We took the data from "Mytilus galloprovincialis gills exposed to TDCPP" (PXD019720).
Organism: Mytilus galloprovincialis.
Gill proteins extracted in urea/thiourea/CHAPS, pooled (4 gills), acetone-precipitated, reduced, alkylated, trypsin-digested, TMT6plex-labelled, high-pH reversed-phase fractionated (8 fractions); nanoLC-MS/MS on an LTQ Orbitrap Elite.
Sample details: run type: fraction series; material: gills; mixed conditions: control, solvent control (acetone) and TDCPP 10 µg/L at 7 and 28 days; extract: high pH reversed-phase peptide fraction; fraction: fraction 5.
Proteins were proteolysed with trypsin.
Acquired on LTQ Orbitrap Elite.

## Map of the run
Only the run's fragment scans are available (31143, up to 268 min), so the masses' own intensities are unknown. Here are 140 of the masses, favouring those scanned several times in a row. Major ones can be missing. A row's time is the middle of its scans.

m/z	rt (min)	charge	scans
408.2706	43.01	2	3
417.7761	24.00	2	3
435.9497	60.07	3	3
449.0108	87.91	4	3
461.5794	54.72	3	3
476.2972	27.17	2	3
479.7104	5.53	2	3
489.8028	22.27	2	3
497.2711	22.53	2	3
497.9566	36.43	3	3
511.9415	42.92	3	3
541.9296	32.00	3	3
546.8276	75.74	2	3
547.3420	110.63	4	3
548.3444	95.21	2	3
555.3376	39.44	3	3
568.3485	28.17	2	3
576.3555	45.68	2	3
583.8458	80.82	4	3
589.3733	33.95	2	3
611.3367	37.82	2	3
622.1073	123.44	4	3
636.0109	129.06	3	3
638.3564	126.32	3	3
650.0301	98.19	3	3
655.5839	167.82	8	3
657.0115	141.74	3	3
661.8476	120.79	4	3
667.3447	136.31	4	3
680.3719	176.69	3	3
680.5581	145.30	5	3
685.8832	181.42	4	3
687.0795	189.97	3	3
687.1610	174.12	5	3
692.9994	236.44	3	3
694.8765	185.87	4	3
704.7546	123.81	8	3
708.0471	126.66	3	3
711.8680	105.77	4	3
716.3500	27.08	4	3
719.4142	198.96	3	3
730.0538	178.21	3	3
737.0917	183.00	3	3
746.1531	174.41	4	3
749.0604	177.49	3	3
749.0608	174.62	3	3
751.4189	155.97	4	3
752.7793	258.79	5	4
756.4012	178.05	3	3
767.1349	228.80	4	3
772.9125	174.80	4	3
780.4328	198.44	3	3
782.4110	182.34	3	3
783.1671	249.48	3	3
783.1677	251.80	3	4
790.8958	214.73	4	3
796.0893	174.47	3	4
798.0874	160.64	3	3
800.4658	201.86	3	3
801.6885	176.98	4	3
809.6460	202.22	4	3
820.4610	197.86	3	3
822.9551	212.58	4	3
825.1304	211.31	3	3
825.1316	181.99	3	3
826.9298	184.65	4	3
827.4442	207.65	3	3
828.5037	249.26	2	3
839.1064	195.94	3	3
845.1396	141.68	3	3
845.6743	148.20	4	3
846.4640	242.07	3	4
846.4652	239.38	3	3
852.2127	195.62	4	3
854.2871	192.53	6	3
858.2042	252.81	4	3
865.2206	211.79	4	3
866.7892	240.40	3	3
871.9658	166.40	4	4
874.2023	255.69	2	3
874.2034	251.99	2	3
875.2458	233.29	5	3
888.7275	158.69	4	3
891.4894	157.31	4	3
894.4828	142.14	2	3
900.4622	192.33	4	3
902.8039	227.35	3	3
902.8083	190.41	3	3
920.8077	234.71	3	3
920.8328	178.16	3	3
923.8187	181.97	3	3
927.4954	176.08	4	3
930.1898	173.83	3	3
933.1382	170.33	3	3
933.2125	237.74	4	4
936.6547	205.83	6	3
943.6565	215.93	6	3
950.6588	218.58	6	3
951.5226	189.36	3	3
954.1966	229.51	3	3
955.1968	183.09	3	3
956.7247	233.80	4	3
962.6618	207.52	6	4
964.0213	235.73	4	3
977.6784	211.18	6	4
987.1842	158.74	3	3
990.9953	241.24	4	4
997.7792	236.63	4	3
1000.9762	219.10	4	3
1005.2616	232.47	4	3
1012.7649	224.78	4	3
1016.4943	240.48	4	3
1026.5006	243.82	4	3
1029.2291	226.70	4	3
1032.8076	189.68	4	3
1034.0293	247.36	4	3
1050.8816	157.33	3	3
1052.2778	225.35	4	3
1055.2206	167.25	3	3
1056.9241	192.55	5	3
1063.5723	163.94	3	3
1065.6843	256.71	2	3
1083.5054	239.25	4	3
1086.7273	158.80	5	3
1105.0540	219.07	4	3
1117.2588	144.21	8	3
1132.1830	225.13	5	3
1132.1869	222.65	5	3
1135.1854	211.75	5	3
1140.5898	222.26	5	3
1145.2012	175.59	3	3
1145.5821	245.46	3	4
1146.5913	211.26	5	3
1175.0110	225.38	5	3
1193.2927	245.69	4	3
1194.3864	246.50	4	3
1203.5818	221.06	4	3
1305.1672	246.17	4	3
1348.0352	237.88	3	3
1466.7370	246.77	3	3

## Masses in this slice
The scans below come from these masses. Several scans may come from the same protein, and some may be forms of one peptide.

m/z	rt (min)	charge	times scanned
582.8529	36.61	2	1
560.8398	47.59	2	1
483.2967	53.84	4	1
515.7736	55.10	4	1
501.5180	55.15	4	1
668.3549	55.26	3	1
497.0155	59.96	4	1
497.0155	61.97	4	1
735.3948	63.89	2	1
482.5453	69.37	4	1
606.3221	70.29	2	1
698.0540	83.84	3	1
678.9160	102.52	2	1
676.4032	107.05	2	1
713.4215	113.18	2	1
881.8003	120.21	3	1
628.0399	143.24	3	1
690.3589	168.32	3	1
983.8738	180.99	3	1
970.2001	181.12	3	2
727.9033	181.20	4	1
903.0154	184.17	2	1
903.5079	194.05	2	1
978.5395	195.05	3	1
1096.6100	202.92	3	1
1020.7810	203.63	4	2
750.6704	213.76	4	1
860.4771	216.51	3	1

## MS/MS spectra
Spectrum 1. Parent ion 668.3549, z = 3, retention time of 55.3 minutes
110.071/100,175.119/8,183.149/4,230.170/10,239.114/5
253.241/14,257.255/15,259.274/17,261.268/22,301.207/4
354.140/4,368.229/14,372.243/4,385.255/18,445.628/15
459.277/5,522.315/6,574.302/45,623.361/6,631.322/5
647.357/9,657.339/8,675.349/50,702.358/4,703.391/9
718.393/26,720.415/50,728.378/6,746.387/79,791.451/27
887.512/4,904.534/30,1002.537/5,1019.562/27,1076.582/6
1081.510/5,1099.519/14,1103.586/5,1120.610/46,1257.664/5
Suggested sequence: [TMT6plex]-AASDTAHTDLAPTHPIR
P(correct): 0.99
Source protein: 14-3-3 protein epsilon (MGAL_10B038779, A0A8B6GKK5)
Peak annotations: 110.071 [imm. H] | 175.119 [y_1] | 230.170 [whole tag] | 239.114 [int HT] | 301.207 [b_1] | 354.140 [int HTD] | 368.229 [y_3-17] | 372.243 [b_2] | 385.255 [y_3] | 459.277 [b_3] | 522.315 [y_4] | 574.302 [b_4] | 623.361 [y_5] | 647.357 [a_5] | 657.339 [b_5-18] | 675.349 [b_5] | 703.391 [y_6-17] | 718.393 [a_6] | 720.415 [y_6] | 728.378 [b_6-18] | 746.387 [b_6] | 791.451 [y_7] | 887.512 [y_8-17] | 904.534 [y_8] | 1002.537 [y_9-17] | 1019.562 [y_9] | 1081.510 [b_9-18] | 1099.519 [b_9] | 1103.586 [y_10-17] | 1120.610 [y_10] | 1257.664 [y_11]

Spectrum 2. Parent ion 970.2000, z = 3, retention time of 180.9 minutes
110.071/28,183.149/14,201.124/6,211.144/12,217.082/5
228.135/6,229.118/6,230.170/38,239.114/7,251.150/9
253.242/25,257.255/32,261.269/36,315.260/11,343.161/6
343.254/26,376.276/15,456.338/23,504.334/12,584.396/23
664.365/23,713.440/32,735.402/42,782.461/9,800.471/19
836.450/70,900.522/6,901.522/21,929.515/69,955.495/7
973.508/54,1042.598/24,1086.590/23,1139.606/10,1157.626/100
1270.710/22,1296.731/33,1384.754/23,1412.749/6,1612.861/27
Suggested sequence: [TMT6plex]-IIQESEIDINIDPILHTAC[Carbamidomethyl]QK[TMT6plex]
P(correct): 0.99
Source protein: Golgi apparatus protein 1 (MGAL_10B091160, A0A8B6HJY5)
Peak annotations: 110.071 [imm. H] | 183.149 [int PI-28] | 201.124 [int ID-28] | 211.144 [int PI] | 217.082 [int ES] | 228.135 [int IN] | 229.118 [int ID] | 230.170 [whole tag] | 239.114 [int HT] | 251.150 [int LH] | 315.260 [a_1] | 343.161 [int DIN] | 343.254 [b_1] | 376.276 [y_1] | 456.338 [b_2] | 504.334 [y_2] | 584.396 [b_3] | 664.365 [y_3] | 713.440 [b_4] | 735.402 [y_4] | 782.461 [b_5-18] | 800.471 [b_5] | 836.450 [y_5] | 901.522 [a_6] | 929.515 [b_6] | 955.495 [y_6-18] | 973.508 [y_6] | 1042.598 [b_7] | 1086.590 [y_7] | 1139.606 [b_8-18] | 1157.626 [b_8] | 1270.710 [b_9] | 1296.731 [y_9] | 1384.754 [b_10] | 1612.861 [b_12]

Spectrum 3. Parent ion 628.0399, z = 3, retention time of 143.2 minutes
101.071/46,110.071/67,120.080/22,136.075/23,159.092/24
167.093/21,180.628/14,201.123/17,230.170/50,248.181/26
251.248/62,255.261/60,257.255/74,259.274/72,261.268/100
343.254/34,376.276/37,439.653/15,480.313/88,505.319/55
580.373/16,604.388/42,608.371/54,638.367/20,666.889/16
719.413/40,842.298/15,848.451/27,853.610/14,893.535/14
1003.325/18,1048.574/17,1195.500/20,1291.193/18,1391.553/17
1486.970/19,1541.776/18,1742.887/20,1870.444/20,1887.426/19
Suggested sequence: [TMT6plex]-LHQLLSLEDVEK[TMT6plex]
P(correct): 0.99
Source protein: Charged multivesicular body protein 6 (MGAL_10B068798, A0A8B6F624)
Peak annotations: 101.071 [imm. Q] | 110.071 [imm. H] | 230.170 [whole tag] | 343.254 [b_1] | 376.276 [y_1] | 480.313 [b_2] | 505.319 [y_2] | 580.373 [a_3] | 604.388 [y_3] | 608.371 [b_3] | 719.413 [y_4] | 848.451 [y_5] | 1048.574 [y_7]

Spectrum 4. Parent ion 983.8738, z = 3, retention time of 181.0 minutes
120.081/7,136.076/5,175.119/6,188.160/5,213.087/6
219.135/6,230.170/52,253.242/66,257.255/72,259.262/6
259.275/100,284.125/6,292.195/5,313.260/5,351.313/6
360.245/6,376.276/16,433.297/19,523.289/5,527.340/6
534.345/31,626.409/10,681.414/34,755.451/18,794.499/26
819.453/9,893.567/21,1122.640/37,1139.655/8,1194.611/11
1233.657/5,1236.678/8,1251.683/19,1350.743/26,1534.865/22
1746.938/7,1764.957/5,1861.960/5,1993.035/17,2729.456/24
Suggested sequence: [TMT6plex]-M[Oxidation]TIVEIRDPDAIVEGGDVLFTGK[TMT6plex]
P(correct): 0.99
Source protein: Dimethylargininase (MGAL_10B057303, A0A8B6D255)
Peak annotations: 120.081 [imm. F] | 230.170 [whole tag] | 284.125 [int PDA] | 376.276 [y_1] | 433.297 [y_2] | 527.340 [b_3-64] | 534.345 [y_3] | 626.409 [b_4-64] | 681.414 [y_4] | 755.451 [b_5-64] | 794.499 [y_5] | 819.453 [b_5] | 893.567 [y_6] | 1122.640 [y_9] | 1233.657 [y_10-18] | 1236.678 [y_21^2] | 1251.683 [y_10] | 1350.743 [y_11] | 1534.865 [y_13] | 1746.938 [y_15] | 1861.960 [y_16] | 1993.035 [b_17-64]

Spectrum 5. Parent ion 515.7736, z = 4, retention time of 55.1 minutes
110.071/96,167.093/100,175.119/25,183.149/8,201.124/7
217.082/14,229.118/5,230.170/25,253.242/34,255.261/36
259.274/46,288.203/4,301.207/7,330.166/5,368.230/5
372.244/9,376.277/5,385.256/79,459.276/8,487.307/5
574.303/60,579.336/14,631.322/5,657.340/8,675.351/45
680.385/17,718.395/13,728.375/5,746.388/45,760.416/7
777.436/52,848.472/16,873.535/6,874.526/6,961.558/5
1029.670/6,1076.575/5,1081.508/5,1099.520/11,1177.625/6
Against scan 1, the neutral mass is about 57.02 Da heavier. The peaks in common include scan 1's b_2, b_3, b_4, b_5, b_6, b_9, y_1 and y_3. Shifted by that mass: that scan's y_4 to 579.336, y_5 to 680.385, y_6 to 777.436, y_7 to 848.472, y_8 to 961.558.
Suggested sequence: [TMT6plex]-AASDTAHTDLAPTH[Carbamidomethyl]PIR
P(correct): 0.90
Source protein: 14-3-3 protein epsilon (MGAL_10B038779, A0A8B6GKK5)
Peak annotations: 110.071 [imm. H] | 175.119 [y_1] | 201.124 [int DL-28] | 217.082 [int DT] | 229.118 [int DL] | 230.170 [whole tag] | 288.203 [y_2] | 301.207 [b_1] | 330.166 [int TDL] | 368.230 [y_3-17] | 372.244 [b_2] | 385.256 [y_3] | 459.276 [b_3] | 574.303 [b_4] | 579.336 [y_4] | 657.340 [b_5-18] | 675.351 [b_5] | 680.385 [y_5] | 718.395 [a_6] | 728.375 [b_6-18] | 746.388 [b_6] | 760.416 [y_6-17] | 777.436 [y_6] | 848.472 [y_7] | 961.558 [y_8] | 1076.575 [y_9] | 1081.508 [b_9-18] | 1099.520 [b_9] | 1177.625 [y_10]

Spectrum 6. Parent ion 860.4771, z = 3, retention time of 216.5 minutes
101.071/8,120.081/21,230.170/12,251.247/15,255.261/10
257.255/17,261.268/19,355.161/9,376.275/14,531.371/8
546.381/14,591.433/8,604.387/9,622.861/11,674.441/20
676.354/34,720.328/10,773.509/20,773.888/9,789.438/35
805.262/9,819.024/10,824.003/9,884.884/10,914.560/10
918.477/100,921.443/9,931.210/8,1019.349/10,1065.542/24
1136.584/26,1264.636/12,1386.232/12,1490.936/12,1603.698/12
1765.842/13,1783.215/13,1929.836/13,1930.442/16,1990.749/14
Suggested sequence: [TMT6plex]-MVTDLEFAQVESQVVQGLK[TMT6plex]
P(correct): 0.99
Source protein: Charged multivesicular body protein 6 (MGAL_10B068798, A0A8B6F624)
Peak annotations: 101.071 [imm. Q] | 120.081 [imm. F] | 230.170 [whole tag] | 376.275 [y_1] | 546.381 [y_3] | 674.441 [y_4] | 676.354 [b_4] | 773.509 [y_5] | 789.438 [b_5] | 918.477 [b_6] | 1065.542 [b_7] | 1136.584 [b_8] | 1264.636 [b_9]

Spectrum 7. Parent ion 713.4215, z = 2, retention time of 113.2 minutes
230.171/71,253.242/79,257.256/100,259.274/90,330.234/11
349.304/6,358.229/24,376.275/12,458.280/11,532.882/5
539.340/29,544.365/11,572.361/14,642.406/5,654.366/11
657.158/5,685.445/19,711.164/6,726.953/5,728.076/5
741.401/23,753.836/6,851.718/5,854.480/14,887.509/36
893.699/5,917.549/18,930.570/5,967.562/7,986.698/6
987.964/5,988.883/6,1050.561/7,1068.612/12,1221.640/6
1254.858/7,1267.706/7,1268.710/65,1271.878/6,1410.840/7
Suggested sequence: [TMT6plex]-QTLLSDYK[TMT6plex]
P(correct): 0.99
Source protein: Golgi apparatus protein 1 (MGAL_10B091160, A0A8B6HJY5)
Peak annotations: 230.171 [whole tag] | 330.234 [a_1] | 358.229 [b_1] | 376.275 [y_1] | 539.340 [y_2] | 544.365 [a_3] | 572.361 [b_3] | 654.366 [y_3] | 685.445 [b_4] | 741.401 [y_4] | 854.480 [y_5] | 887.509 [b_6] | 967.562 [y_6] | 1050.561 [b_7] | 1068.612 [y_7]

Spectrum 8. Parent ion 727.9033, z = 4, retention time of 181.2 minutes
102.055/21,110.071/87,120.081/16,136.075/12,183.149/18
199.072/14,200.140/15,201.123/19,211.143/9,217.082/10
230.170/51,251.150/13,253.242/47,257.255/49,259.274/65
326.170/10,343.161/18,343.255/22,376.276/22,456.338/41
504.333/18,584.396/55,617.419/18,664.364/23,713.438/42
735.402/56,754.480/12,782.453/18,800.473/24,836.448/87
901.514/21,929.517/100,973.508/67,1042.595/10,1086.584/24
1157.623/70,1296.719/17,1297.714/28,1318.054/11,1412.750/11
The same neutral mass as scan 2, in a different charge state and at about the same time. Recurring here: scan 2's y_1, y_2, y_3, y_4, y_5, y_6, y_7 and y_9.
Suggested sequence: [TMT6plex]-IIQESEIDINIDPILHTAC[Carbamidomethyl]QK[TMT6plex]
P(correct): 0.99
Source protein: Golgi apparatus protein 1 (MGAL_10B091160, A0A8B6HJY5)
Peak annotations: 102.055 [imm. E] | 110.071 [imm. H] | 183.149 [int PI-28] | 199.072 [int ES-18] | 211.143 [int PI] | 217.082 [int ES] | 230.170 [whole tag] | 251.150 [int LH] | 326.170 [int IDP] | 343.161 [int DIN] | 343.255 [b_1] | 376.276 [y_1] | 456.338 [b_2] | 504.333 [y_2] | 584.396 [b_3] | 664.364 [y_3] | 713.438 [b_4] | 735.402 [y_4] | 782.453 [b_5-18] | 800.473 [b_5] | 836.448 [y_5] | 901.514 [a_6] | 929.517 [b_6] | 973.508 [y_6] | 1042.595 [b_7] | 1086.584 [y_7] | 1157.623 [b_8] | 1296.719 [y_9]

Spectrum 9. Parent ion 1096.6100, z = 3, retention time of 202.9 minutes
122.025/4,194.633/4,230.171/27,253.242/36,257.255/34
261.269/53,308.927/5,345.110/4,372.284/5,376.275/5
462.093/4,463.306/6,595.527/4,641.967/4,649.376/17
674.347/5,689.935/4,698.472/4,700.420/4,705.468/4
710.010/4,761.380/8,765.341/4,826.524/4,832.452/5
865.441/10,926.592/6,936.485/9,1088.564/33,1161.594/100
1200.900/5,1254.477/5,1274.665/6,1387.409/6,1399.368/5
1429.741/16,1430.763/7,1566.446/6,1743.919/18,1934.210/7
Suggested sequence: [TMT6plex]-GIC[Carbamidomethyl]NSVLDILDK[TMT6plex]NLIPQATN[Deamidated]GESK[TMT6plex]
P(correct): 0.90
Source protein: 14-3-3 protein epsilon (MGAL_10B038779, A0A8B6GKK5)
Peak annotations: 230.171 [whole tag] | 372.284 [a_2] | 376.275 [y_1] | 463.306 [y_2] | 649.376 [y_4] | 674.347 [b_4] | 698.472 [int K[TMT6plex]NLI] | 700.420 [int LDK[TMT6plex]N] | 761.380 [b_5] | 865.441 [y_6] | 936.485 [y_7] | 1088.564 [b_8] | 1161.594 [y_9] | 1274.665 [y_10] | 1429.741 [b_11]

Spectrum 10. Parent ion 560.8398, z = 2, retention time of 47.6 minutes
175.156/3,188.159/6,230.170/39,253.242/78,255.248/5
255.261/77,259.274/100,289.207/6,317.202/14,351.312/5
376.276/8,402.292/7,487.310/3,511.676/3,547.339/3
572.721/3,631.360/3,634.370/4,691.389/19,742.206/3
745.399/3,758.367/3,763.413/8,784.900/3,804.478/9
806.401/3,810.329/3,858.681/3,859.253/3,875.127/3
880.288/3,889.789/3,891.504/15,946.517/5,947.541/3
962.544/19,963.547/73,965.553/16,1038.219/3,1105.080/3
Suggested sequence: [TMT6plex]-SGLSGNK[TMT6plex]
P(correct): 0.60
Source protein: VWFA domain-containing protein (MGAL_10B039549, A0A8B6HFE3), if the peptide is right
Peak annotations: 230.170 [whole tag] | 289.207 [a_1] | 317.202 [b_1] | 376.276 [y_1] | 487.310 [b_3] | 547.339 [y_3] | 631.360 [b_5] | 634.370 [y_4] | 745.399 [b_6] | 804.478 [y_6]

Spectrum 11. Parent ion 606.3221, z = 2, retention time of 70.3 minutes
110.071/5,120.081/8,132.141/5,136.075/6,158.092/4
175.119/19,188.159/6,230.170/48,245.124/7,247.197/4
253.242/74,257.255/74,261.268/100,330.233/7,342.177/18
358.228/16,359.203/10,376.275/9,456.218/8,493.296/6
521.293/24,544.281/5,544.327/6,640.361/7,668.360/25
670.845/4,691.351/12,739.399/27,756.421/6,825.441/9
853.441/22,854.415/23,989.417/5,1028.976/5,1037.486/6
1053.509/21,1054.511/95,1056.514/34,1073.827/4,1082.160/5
Suggested sequence: [TMT6plex]-QYFANPSR
P(correct): 0.99
Source protein: Novel STAND NTPase 3 domain-containing protein (MGAL_10B011578, A0A8B6DXU5)
Peak annotations: 120.081 [imm. F] | 136.075 [imm. Y] | 158.092 [y_1-17] | 175.119 [y_1] | 230.170 [whole tag] | 245.124 [y_2-17] | 330.233 [a_1] | 342.177 [y_3-17] | 358.228 [b_1] | 359.203 [y_3] | 456.218 [y_4-17] | 493.296 [a_2] | 521.293 [b_2] | 544.281 [y_5] | 640.361 [a_3] | 668.360 [b_3] | 691.351 [y_6] | 739.399 [b_4] | 825.441 [a_5] | 853.441 [b_5] | 854.415 [y_7]

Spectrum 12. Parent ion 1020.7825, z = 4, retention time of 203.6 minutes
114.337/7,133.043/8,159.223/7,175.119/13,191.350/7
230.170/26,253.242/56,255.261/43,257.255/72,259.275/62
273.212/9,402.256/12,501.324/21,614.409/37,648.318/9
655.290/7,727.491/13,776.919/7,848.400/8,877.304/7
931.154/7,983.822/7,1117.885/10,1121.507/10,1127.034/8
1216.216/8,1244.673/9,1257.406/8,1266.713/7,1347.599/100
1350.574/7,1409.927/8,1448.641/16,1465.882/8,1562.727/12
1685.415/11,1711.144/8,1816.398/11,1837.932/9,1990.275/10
Suggested sequence: [TMT6plex]-ATVLIC[Carbamidomethyl]LEDAMK[TMT6plex]EDNK[TMT6plex]LTPEC[Carbamidomethyl]LAEMNEVR
P(correct): 0.90
Source protein: Golgi apparatus protein 1 (MGAL_10B091160, A0A8B6HJY5)
Peak annotations: 133.043 [imm. C(cam)] | 175.119 [y_1] | 230.170 [whole tag] | 273.212 [a_1] | 402.256 [b_2] | 501.324 [b_3] | 614.409 [b_4] | 648.318 [y_5] | 727.491 [b_5] | 848.400 [y_7] | 1121.507 [y_9] | 1244.673 [b_9] | 1347.599 [y_11] | 1448.641 [y_12]

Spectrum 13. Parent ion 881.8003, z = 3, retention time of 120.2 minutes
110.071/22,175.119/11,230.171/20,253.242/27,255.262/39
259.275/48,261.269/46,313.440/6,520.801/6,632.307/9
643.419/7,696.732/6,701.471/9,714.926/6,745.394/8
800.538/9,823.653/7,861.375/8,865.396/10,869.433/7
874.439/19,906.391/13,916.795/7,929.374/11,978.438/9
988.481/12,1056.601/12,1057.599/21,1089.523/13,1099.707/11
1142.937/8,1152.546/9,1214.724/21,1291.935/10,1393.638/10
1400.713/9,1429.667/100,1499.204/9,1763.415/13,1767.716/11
Suggested sequence: [TMT6plex]-NK[TMT6plex]VWLDPNETNEIANANSR
P(correct): 0.99
Source protein: Ribosomal protein L19 (MGAL_10B048134, A0A8B6C9W6)
Peak annotations: 175.119 [y_1] | 230.171 [whole tag] | 632.307 [y_6] | 701.471 [b_2] | 745.394 [y_7] | 800.538 [b_3] | 874.439 [y_8] | 988.481 [y_9] | 1089.523 [y_10] | 1099.707 [b_5] | 1214.724 [b_6] | 1429.667 [y_13]

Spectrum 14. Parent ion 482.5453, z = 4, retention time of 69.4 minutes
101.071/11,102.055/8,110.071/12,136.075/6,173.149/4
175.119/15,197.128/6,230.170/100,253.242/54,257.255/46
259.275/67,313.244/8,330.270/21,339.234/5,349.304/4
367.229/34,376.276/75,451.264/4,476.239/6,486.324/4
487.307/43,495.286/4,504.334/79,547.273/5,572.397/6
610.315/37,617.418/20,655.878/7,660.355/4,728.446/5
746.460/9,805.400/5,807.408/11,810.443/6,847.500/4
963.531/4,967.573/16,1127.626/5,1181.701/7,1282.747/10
Suggested sequence: [TMT6plex]-HQDK[TMT6plex]LTEIQK[TMT6plex]
P(correct): 0.99
Source protein: Golgin subfamily B member 1 (MGAL_10B045670, A0A8B6HSS0)
Peak annotations: 101.071 [imm. Q] | 102.055 [imm. E] | 110.071 [imm. H] | 230.170 [whole tag] | 339.234 [a_1] | 367.229 [b_1] | 376.276 [y_1] | 486.324 [y_2-18] | 487.307 [y_2-17] | 495.286 [b_2] | 504.334 [y_2] | 572.397 [int K[TMT6plex]LT] | 610.315 [b_3] | 617.418 [y_3] | 655.878 [b_7^2] | 728.446 [y_4-18] | 746.460 [y_4] | 847.500 [y_5] | 967.573 [b_4] | 1181.701 [b_6]

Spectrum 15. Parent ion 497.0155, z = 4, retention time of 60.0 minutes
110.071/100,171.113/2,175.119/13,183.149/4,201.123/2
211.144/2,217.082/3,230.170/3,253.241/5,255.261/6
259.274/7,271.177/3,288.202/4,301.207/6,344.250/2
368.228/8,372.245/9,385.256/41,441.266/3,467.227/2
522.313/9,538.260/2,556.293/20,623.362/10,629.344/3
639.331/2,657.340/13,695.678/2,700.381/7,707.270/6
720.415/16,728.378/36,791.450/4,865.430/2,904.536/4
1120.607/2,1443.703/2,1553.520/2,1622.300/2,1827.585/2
Against scan 1, the neutral mass is about 18.01 Da lighter. The peaks in common include that scan's y_1, y_3, y_4, y_5, y_6, y_7, y_8 and y_10. Moved by the same mass: that scan's b_3 to 441.266, b_4 to 556.293, b_5 to 657.340, b_6 to 728.378.
Suggested sequence: [TMT6plex]-AAS[Dehydrated]DTAHTDLAPTHPIR
P(correct): 0.80
Other candidates: [TMT6plex]-AASD[Dehydrated]TAHTDLAPTHPIR 0.05
Source protein: 14-3-3 protein epsilon (MGAL_10B038779, A0A8B6GKK5)
Peak annotations, taking the likeliest candidate: 110.071 [imm. H] | 175.119 [y_1] | 183.149 [int PI-28] | 211.144 [int PI] | 217.082 [int DT] | 230.170 [whole tag] | 271.177 [y_2-17] | 288.202 [y_2] | 301.207 [b_1] | 344.250 [a_2] | 368.228 [y_3-17] | 372.245 [b_2] | 385.256 [y_3] | 441.266 [b_3] | 467.227 [int HTDL] | 522.313 [y_4] | 556.293 [b_4] | 623.362 [y_5] | 629.344 [y_11^2] | 639.331 [b_5-18] | 657.340 [b_5] | 700.381 [a_6] | 720.415 [y_6] | 728.378 [b_6] | 791.450 [y_7] | 865.430 [b_7] | 904.536 [y_8] | 1120.607 [y_10]

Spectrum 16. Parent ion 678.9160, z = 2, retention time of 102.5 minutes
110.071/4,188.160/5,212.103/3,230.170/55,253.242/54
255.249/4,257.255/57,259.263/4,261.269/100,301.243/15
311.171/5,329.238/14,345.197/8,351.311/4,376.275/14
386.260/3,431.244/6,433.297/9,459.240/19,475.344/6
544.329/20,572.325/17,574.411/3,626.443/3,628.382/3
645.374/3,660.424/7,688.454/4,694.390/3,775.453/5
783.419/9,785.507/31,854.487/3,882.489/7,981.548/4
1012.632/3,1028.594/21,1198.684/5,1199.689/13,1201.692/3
Suggested sequence: [TMT6plex]-VPGVDGAVGK[TMT6plex]
P(correct): 0.98
Source protein: Uncharacterized protein (MGAL_10B017092, A0A8B6GPT4)
Peak annotations: 230.170 [whole tag] | 301.243 [a_1] | 329.238 [b_1] | 376.275 [y_1] | 433.297 [y_2] | 660.424 [y_5] | 775.453 [y_6] | 981.548 [b_9] | 1028.594 [y_9]

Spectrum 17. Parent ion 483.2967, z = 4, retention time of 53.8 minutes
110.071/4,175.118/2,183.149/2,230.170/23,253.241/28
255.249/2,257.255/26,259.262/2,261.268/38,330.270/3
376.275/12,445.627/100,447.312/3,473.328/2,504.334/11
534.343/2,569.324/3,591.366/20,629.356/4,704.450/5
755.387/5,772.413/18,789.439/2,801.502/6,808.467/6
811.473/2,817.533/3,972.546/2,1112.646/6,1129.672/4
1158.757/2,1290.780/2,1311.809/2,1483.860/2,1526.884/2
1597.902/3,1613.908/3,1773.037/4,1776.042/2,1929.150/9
Suggested sequence: [TMT6plex]-RAEADK[TMT6plex]PLSGAK[TMT6plex]
P(correct): 0.99
Source protein: Adenosylhomocysteinase (MGAL_10B038663, A0A8B6G4Q1)
Peak annotations: 230.170 [whole tag] | 376.275 [y_1] | 447.312 [y_2] | 504.334 [y_3] | 569.324 [b_3-17] | 591.366 [y_4] | 704.450 [y_5] | 755.387 [b_5-17] | 772.413 [b_5] | 801.502 [y_6] | 1112.646 [b_6-17] | 1129.672 [b_6] | 1158.757 [y_7] | 1483.860 [b_10] | 1526.884 [y_11-18]

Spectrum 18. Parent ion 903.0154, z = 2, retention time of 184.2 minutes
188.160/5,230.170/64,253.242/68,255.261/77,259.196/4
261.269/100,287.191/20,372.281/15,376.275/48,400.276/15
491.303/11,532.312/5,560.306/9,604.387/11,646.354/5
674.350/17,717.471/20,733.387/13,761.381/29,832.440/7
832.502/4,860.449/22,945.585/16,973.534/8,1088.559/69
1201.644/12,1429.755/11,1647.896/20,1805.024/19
Against scan 9, this peptide measures about 1482.79 Da lighter. Shared peaks include that scan's b_4, b_5, b_8, b_11 and y_1.
Suggested sequence: [TMT6plex]-GIC[Carbamidomethyl]NSVLDILDK[TMT6plex]
P(correct): 0.99
Source protein: 14-3-3 protein epsilon (MGAL_10B038779, A0A8B6GKK5)
Peak annotations: 230.170 [whole tag] | 259.196 [a_1] | 287.191 [b_1] | 372.281 [a_2] | 376.275 [y_1] | 400.276 [b_2] | 491.303 [y_2] | 532.312 [a_3] | 560.306 [b_3] | 604.387 [y_3] | 646.354 [a_4] | 674.350 [b_4] | 717.471 [y_4] | 733.387 [a_5] | 761.381 [b_5] | 832.502 [y_5] | 860.449 [b_6] | 945.585 [y_6] | 973.534 [b_7] | 1088.559 [b_8] | 1201.644 [b_9] | 1429.755 [b_11] | 1805.024 [p]

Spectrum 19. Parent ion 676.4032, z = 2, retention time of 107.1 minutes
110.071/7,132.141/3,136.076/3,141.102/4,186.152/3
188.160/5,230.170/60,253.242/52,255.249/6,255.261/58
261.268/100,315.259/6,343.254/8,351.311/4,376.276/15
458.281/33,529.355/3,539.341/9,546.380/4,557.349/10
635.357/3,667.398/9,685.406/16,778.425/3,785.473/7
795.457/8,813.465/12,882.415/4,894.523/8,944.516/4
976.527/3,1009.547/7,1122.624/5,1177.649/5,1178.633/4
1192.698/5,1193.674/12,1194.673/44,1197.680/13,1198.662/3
Suggested sequence: [TMT6plex]-LDVQQYK[TMT6plex]
P(correct): 0.99
Source protein: Golgin subfamily B member 1 (MGAL_10B045670, A0A8B6HSS0)
Peak annotations: 136.076 [imm. Y] | 230.170 [whole tag] | 315.259 [a_1] | 343.254 [b_1] | 376.276 [y_1] | 458.281 [b_2] | 529.355 [a_3] | 539.341 [y_2] | 557.349 [b_3] | 667.398 [y_3] | 685.406 [b_4] | 778.425 [y_4-17] | 785.473 [a_5] | 795.457 [y_4] | 813.465 [b_5] | 894.523 [y_5] | 976.527 [b_6] | 1009.547 [y_6]

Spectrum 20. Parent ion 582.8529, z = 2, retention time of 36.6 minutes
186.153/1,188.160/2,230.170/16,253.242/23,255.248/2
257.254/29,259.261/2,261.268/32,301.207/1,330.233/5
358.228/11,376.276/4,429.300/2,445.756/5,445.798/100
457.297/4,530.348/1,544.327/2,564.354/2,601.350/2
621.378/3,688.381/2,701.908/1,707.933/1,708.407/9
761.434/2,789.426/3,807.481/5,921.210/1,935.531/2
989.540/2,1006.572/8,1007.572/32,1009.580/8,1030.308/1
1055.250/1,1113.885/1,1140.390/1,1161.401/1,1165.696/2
Suggested sequence: [TMT6plex]-QVSGSTK[TMT6plex]
P(correct): 0.99
Source protein: Golgin subfamily B member 1 (MGAL_10B045670, A0A8B6HSS0)
Peak annotations: 230.170 [whole tag] | 330.233 [a_1] | 358.228 [b_1] | 376.276 [y_1] | 429.300 [a_2] | 457.297 [b_2] | 544.327 [b_3] | 564.354 [y_3] | 601.350 [b_4] | 621.378 [y_4] | 688.381 [b_5] | 708.407 [y_5] | 761.434 [a_6] | 789.426 [b_6] | 807.481 [y_6]

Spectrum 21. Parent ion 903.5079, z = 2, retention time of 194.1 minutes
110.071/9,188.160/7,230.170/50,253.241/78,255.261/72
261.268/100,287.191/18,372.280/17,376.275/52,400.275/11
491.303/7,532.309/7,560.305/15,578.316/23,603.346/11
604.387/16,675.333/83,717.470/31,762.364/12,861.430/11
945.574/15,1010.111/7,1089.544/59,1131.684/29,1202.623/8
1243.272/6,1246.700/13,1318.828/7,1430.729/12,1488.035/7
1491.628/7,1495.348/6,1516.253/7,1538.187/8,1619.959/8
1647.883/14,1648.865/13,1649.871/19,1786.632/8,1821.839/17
Compared with scan 18, this peptide measures about 0.98 Da heavier. Shared peaks include scan 18's b_1, b_2, b_3, y_1, y_2, y_3, y_4 and y_6. Moved by the same mass: that scan's b_4 to 675.333, b_5 to 762.364, b_6 to 861.430, b_8 to 1089.544, b_9 to 1202.623.
Suggested sequence: [TMT6plex]-GIC[Carbamidomethyl]N[Deamidated]SVLDILDK[TMT6plex]
P(correct): 0.99
Source protein: 14-3-3 protein epsilon (MGAL_10B038779, A0A8B6GKK5)
Peak annotations: 230.170 [whole tag] | 287.191 [b_1] | 372.280 [a_2] | 376.275 [y_1] | 400.275 [b_2] | 491.303 [y_2] | 532.309 [a_3] | 560.305 [b_3] | 604.387 [y_3] | 675.333 [b_4] | 717.470 [y_4] | 762.364 [b_5] | 861.430 [b_6] | 945.574 [y_6] | 1089.544 [b_8] | 1131.684 [y_8] | 1202.623 [b_9] | 1246.700 [y_9] | 1430.729 [b_11]

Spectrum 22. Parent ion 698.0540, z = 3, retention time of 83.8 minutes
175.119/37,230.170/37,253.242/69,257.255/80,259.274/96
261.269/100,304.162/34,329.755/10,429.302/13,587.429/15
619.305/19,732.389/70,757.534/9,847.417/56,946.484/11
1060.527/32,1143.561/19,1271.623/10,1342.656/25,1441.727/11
Suggested sequence: [TMT6plex]-K[TMT6plex]VAQM[Oxidation]NVDLSVEER
P(correct): 0.99
Source protein: 14-3-3 protein epsilon (MGAL_10B038779, A0A8B6GKK5)
Peak annotations: 175.119 [y_1] | 230.170 [whole tag] | 304.162 [y_2] | 587.429 [b_1] | 619.305 [y_5] | 732.389 [y_6] | 757.534 [b_3] | 847.417 [y_7] | 946.484 [y_8] | 1060.527 [y_9] | 1143.561 [y_10-64] | 1271.623 [y_11-64] | 1342.656 [y_12-64] | 1441.727 [y_13-64]

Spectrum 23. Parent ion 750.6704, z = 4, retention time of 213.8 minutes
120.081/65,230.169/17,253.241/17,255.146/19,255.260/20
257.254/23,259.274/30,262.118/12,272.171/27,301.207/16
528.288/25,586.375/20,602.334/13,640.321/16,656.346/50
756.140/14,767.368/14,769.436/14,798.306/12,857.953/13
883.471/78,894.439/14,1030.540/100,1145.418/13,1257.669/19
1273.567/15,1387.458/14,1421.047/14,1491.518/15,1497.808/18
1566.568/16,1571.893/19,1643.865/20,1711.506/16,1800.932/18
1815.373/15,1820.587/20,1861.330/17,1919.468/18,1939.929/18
Suggested sequence: [TMT6plex]-AIATIK[TMT6plex]EDIEEAGGIFNIQQQPR
P(correct): 0.90
Source protein: Eukaryotic translation initiation factor 2 subunit 1 (MGAL_10B055447, A0A8B6DKW8)
Peak annotations: 120.081 [imm. F] | 230.169 [whole tag] | 255.146 [y_2-17] | 262.118 [int FN] | 272.171 [y_2] | 301.207 [b_1] | 528.288 [y_4] | 586.375 [b_4] | 602.334 [int K[TMT6plex]ED] | 656.346 [y_5] | 769.436 [y_6] | 883.471 [y_7] | 1030.540 [y_8] | 1257.669 [y_11]

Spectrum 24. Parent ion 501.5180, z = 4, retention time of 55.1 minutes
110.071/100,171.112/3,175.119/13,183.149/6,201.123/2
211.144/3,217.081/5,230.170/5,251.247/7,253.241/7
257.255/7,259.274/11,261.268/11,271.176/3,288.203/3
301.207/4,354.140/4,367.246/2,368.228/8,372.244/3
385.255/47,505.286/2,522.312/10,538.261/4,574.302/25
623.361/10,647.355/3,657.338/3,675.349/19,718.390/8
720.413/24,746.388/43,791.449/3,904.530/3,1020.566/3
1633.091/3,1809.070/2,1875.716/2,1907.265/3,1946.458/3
Same neutral mass as scan 1, at another charge and at about the same time. Recurring here: that scan's b_6, y_1, y_3, y_4, y_5, y_6, y_7 and y_8.
Suggested sequence: [TMT6plex]-AASDTAHTDLAPTHPIR
P(correct): 0.99
Source protein: 14-3-3 protein epsilon (MGAL_10B038779, A0A8B6GKK5)
Peak annotations: 110.071 [imm. H] | 175.119 [y_1] | 183.149 [int PI-28] | 211.144 [int PI] | 217.081 [int DT] | 230.170 [whole tag] | 271.176 [y_2-17] | 288.203 [y_2] | 301.207 [b_1] | 354.140 [int HTD] | 367.246 [y_3-18] | 368.228 [y_3-17] | 372.244 [b_2] | 385.255 [y_3] | 505.286 [y_4-17] | 522.312 [y_4] | 574.302 [b_4] | 623.361 [y_5] | 647.355 [a_5] | 657.338 [b_5-18] | 675.349 [b_5] | 718.390 [a_6] | 720.413 [y_6] | 746.388 [b_6] | 791.449 [y_7] | 904.530 [y_8]

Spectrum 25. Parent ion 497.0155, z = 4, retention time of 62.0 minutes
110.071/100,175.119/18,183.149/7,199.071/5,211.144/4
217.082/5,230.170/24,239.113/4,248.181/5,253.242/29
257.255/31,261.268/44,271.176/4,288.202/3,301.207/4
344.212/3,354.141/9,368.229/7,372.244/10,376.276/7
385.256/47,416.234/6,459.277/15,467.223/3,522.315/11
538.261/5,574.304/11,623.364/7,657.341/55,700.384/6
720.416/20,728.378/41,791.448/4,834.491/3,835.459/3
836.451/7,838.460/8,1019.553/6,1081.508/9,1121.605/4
Suggested sequence: [TMT6plex]-AASDT[Dehydrated]AHTDLAPTHPIR
P(correct): 0.50
Other candidates: [TMT6plex]-AASDTAHT[Dehydrated]DLAPTHPIR 0.35
Source protein: 14-3-3 protein epsilon (MGAL_10B038779, A0A8B6GKK5)
Peak annotations, taking the likeliest candidate: 110.071 [imm. H] | 175.119 [y_1] | 183.149 [int PI-28] | 199.071 [int DT[Dehydrated]] | 211.144 [int PI] | 217.082 [int TD] | 230.170 [whole tag] | 239.113 [int HT] | 271.176 [y_2-17] | 288.202 [y_2] | 301.207 [b_1] | 354.141 [int HTD] | 368.229 [y_3-17] | 372.244 [b_2] | 385.256 [y_3] | 459.277 [b_3] | 467.223 [int HTDL] | 522.315 [y_4] | 574.304 [b_4] | 623.364 [y_5] | 657.341 [b_5] | 700.384 [a_6] | 720.416 [y_6] | 728.378 [b_6] | 791.448 [y_7] | 1019.553 [y_9] | 1081.508 [b_9]

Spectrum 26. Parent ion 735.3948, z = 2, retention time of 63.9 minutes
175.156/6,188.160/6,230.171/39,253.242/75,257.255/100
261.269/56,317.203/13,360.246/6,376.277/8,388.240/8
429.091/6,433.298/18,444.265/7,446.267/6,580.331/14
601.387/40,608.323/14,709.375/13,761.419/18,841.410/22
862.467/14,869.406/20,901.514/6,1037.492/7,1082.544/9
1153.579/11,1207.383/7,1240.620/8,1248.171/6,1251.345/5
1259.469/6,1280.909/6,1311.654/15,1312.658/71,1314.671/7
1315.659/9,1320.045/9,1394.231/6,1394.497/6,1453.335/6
Suggested sequence: [TMT6plex]-SAGYTC[Carbamidomethyl]PAGK[TMT6plex]
P(correct): 0.99
Source protein: Poly [ADP-ribose] polymerase (MGAL_10B072802, A0A8B6CNC1)
Peak annotations: 230.171 [whole tag] | 317.203 [b_1] | 360.246 [a_2] | 376.277 [y_1] | 388.240 [b_2] | 433.298 [y_2] | 580.331 [a_4] | 601.387 [y_4] | 608.323 [b_4] | 709.375 [b_5] | 761.419 [y_5] | 841.410 [a_6] | 862.467 [y_6] | 869.406 [b_6] | 1037.492 [b_8] | 1082.544 [y_8] | 1153.579 [y_9]

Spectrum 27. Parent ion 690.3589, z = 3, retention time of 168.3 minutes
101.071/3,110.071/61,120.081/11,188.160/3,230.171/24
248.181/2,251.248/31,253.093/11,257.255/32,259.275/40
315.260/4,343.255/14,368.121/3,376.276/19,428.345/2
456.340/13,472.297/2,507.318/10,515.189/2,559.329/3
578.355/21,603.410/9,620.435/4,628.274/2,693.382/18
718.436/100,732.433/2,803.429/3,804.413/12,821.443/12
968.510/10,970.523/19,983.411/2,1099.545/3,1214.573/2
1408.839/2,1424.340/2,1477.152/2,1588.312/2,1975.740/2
Suggested sequence: no confident match

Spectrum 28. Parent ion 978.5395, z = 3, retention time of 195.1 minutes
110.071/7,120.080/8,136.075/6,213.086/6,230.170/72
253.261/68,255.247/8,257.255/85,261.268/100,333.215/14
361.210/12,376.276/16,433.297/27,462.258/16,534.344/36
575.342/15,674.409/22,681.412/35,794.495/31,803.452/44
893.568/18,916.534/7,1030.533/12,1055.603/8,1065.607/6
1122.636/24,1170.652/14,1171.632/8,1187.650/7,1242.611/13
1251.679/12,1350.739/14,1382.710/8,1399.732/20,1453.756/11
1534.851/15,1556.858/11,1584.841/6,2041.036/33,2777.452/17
Against scan 4, this peptide measures about 16.00 Da lighter. The peaks in common include scan 4's y_3, y_4, y_5, y_6, y_9, y_10, y_11 and y_13. Moved by the same mass: that scan's b_5 to 803.452.
Suggested sequence: [TMT6plex]-MTIVEIRDPDAIVEGGDVLFTGK[TMT6plex]
P(correct): 0.99
Source protein: Dimethylargininase (MGAL_10B057303, A0A8B6D255)
Peak annotations: 120.080 [imm. F] | 213.086 [int DP] | 230.170 [whole tag] | 333.215 [a_1] | 361.210 [b_1] | 376.276 [y_1] | 433.297 [y_2] | 462.258 [b_2] | 534.344 [y_3] | 575.342 [b_3] | 674.409 [b_4] | 681.412 [y_4] | 794.495 [y_5] | 803.452 [b_5] | 893.568 [y_6] | 916.534 [b_6] | 1055.603 [b_7-17] | 1065.607 [y_8] | 1122.636 [y_9] | 1171.632 [y_20-17^2] | 1251.679 [y_10] | 1350.739 [y_11] | 1382.710 [b_10-17] | 1399.732 [b_10] | 1453.756 [b_11-17] | 1534.851 [y_13] | 2041.036 [b_17]

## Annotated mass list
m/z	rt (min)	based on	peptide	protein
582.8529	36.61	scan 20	[TMT6plex]-QVSGSTK[TMT6plex]	Golgin subfamily B member 1 (A0A8B6HSS0)
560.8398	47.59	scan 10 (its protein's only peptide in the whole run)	[TMT6plex]-SGLSGNK[TMT6plex] (uncertain)	VWFA domain-containing protein (A0A8B6HFE3), if the peptide is right (rests on one peptide)
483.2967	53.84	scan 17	[TMT6plex]-RAEADK[TMT6plex]PLSGAK[TMT6plex]	Adenosylhomocysteinase (A0A8B6G4Q1)
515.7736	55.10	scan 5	[TMT6plex]-AASDTAHTDLAPTH[Carbamidomethyl]PIR	14-3-3 protein epsilon (A0A8B6GKK5)
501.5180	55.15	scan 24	[TMT6plex]-AASDTAHTDLAPTHPIR	14-3-3 protein epsilon (A0A8B6GKK5)
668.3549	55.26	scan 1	[TMT6plex]-AASDTAHTDLAPTHPIR	14-3-3 protein epsilon (A0A8B6GKK5)
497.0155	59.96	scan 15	[TMT6plex]-AAS[Dehydrated]DTAHTDLAPTHPIR (site uncertain)	14-3-3 protein epsilon (A0A8B6GKK5)
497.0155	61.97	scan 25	[TMT6plex]-AASDT[Dehydrated]AHTDLAPTHPIR (site uncertain)	14-3-3 protein epsilon (A0A8B6GKK5)
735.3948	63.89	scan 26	[TMT6plex]-SAGYTC[Carbamidomethyl]PAGK[TMT6plex]	Poly [ADP-ribose] polymerase (A0A8B6CNC1)
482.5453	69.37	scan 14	[TMT6plex]-HQDK[TMT6plex]LTEIQK[TMT6plex]	Golgin subfamily B member 1 (A0A8B6HSS0)
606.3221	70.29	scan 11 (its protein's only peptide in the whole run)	[TMT6plex]-QYFANPSR	Novel STAND NTPase 3 domain-containing protein (A0A8B6DXU5) (rests on one peptide)
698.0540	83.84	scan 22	[TMT6plex]-K[TMT6plex]VAQM[Oxidation]NVDLSVEER	14-3-3 protein epsilon (A0A8B6GKK5)
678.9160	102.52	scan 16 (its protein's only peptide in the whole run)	[TMT6plex]-VPGVDGAVGK[TMT6plex]	Uncharacterized protein (A0A8B6GPT4) (rests on one peptide)
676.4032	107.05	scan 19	[TMT6plex]-LDVQQYK[TMT6plex]	Golgin subfamily B member 1 (A0A8B6HSS0)
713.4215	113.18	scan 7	[TMT6plex]-QTLLSDYK[TMT6plex]	Golgi apparatus protein 1 (A0A8B6HJY5)
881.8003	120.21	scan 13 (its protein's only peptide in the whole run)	[TMT6plex]-NK[TMT6plex]VWLDPNETNEIANANSR	Ribosomal protein L19 (A0A8B6C9W6) (rests on one peptide)
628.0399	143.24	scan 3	[TMT6plex]-LHQLLSLEDVEK[TMT6plex]	Charged multivesicular body protein 6 (A0A8B6F624)
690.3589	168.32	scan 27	unassigned	-
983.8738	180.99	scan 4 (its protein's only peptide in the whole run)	[TMT6plex]-M[Oxidation]TIVEIRDPDAIVEGGDVLFTGK[TMT6plex]	Dimethylargininase (A0A8B6D255) (rests on one peptide)
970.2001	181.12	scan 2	[TMT6plex]-IIQESEIDINIDPILHTAC[Carbamidomethyl]QK[TMT6plex]	Golgi apparatus protein 1 (A0A8B6HJY5)
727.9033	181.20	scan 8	[TMT6plex]-IIQESEIDINIDPILHTAC[Carbamidomethyl]QK[TMT6plex]	Golgi apparatus protein 1 (A0A8B6HJY5)
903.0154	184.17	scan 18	[TMT6plex]-GIC[Carbamidomethyl]NSVLDILDK[TMT6plex]	14-3-3 protein epsilon (A0A8B6GKK5)
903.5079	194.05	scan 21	[TMT6plex]-GIC[Carbamidomethyl]N[Deamidated]SVLDILDK[TMT6plex]	14-3-3 protein epsilon (A0A8B6GKK5)
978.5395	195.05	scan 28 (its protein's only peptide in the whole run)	[TMT6plex]-MTIVEIRDPDAIVEGGDVLFTGK[TMT6plex]	Dimethylargininase (A0A8B6D255) (rests on one peptide)
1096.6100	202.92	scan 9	[TMT6plex]-GIC[Carbamidomethyl]NSVLDILDK[TMT6plex]NLIPQATN[Deamidated]GESK[TMT6plex]	14-3-3 protein epsilon (A0A8B6GKK5)
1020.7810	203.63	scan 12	[TMT6plex]-ATVLIC[Carbamidomethyl]LEDAMK[TMT6plex]EDNK[TMT6plex]LTPEC[Carbamidomethyl]LAEMNEVR	Golgi apparatus protein 1 (A0A8B6HJY5)
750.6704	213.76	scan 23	[TMT6plex]-AIATIK[TMT6plex]EDIEEAGGIFNIQQQPR	Eukaryotic translation initiation factor 2 subunit 1 (A0A8B6DKW8)
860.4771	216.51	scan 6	[TMT6plex]-MVTDLEFAQVESQVVQGLK[TMT6plex]	Charged multivesicular body protein 6 (A0A8B6F624)

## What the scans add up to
- Scans 1, 5, 9, 15, 18, 21, 22, 24 and 25: 4 peptides of 14-3-3 protein epsilon (MGAL_10B038779, A0A8B6GKK5). These scans cover residues 183-196, 249-272 and 308-324 of its 410 residues.
- Scans 2, 7, 8 and 12: 3 peptides of Golgi apparatus protein 1 (MGAL_10B091160, A0A8B6HJY5). These scans cover residues 391-427 and 1076-1096 of its 1202 residues.
- Scans 3 and 6: 2 peptides of Charged multivesicular body protein 6 (MGAL_10B068798, A0A8B6F624). These scans cover residues 92-110 and 119-130 of its 206 residues.
- Scans 14, 19 and 20: 3 peptides of Golgin subfamily B member 1 (MGAL_10B045670, A0A8B6HSS0). These scans cover residues 88-94, 335-341 and 927-936 of its 2281 residues.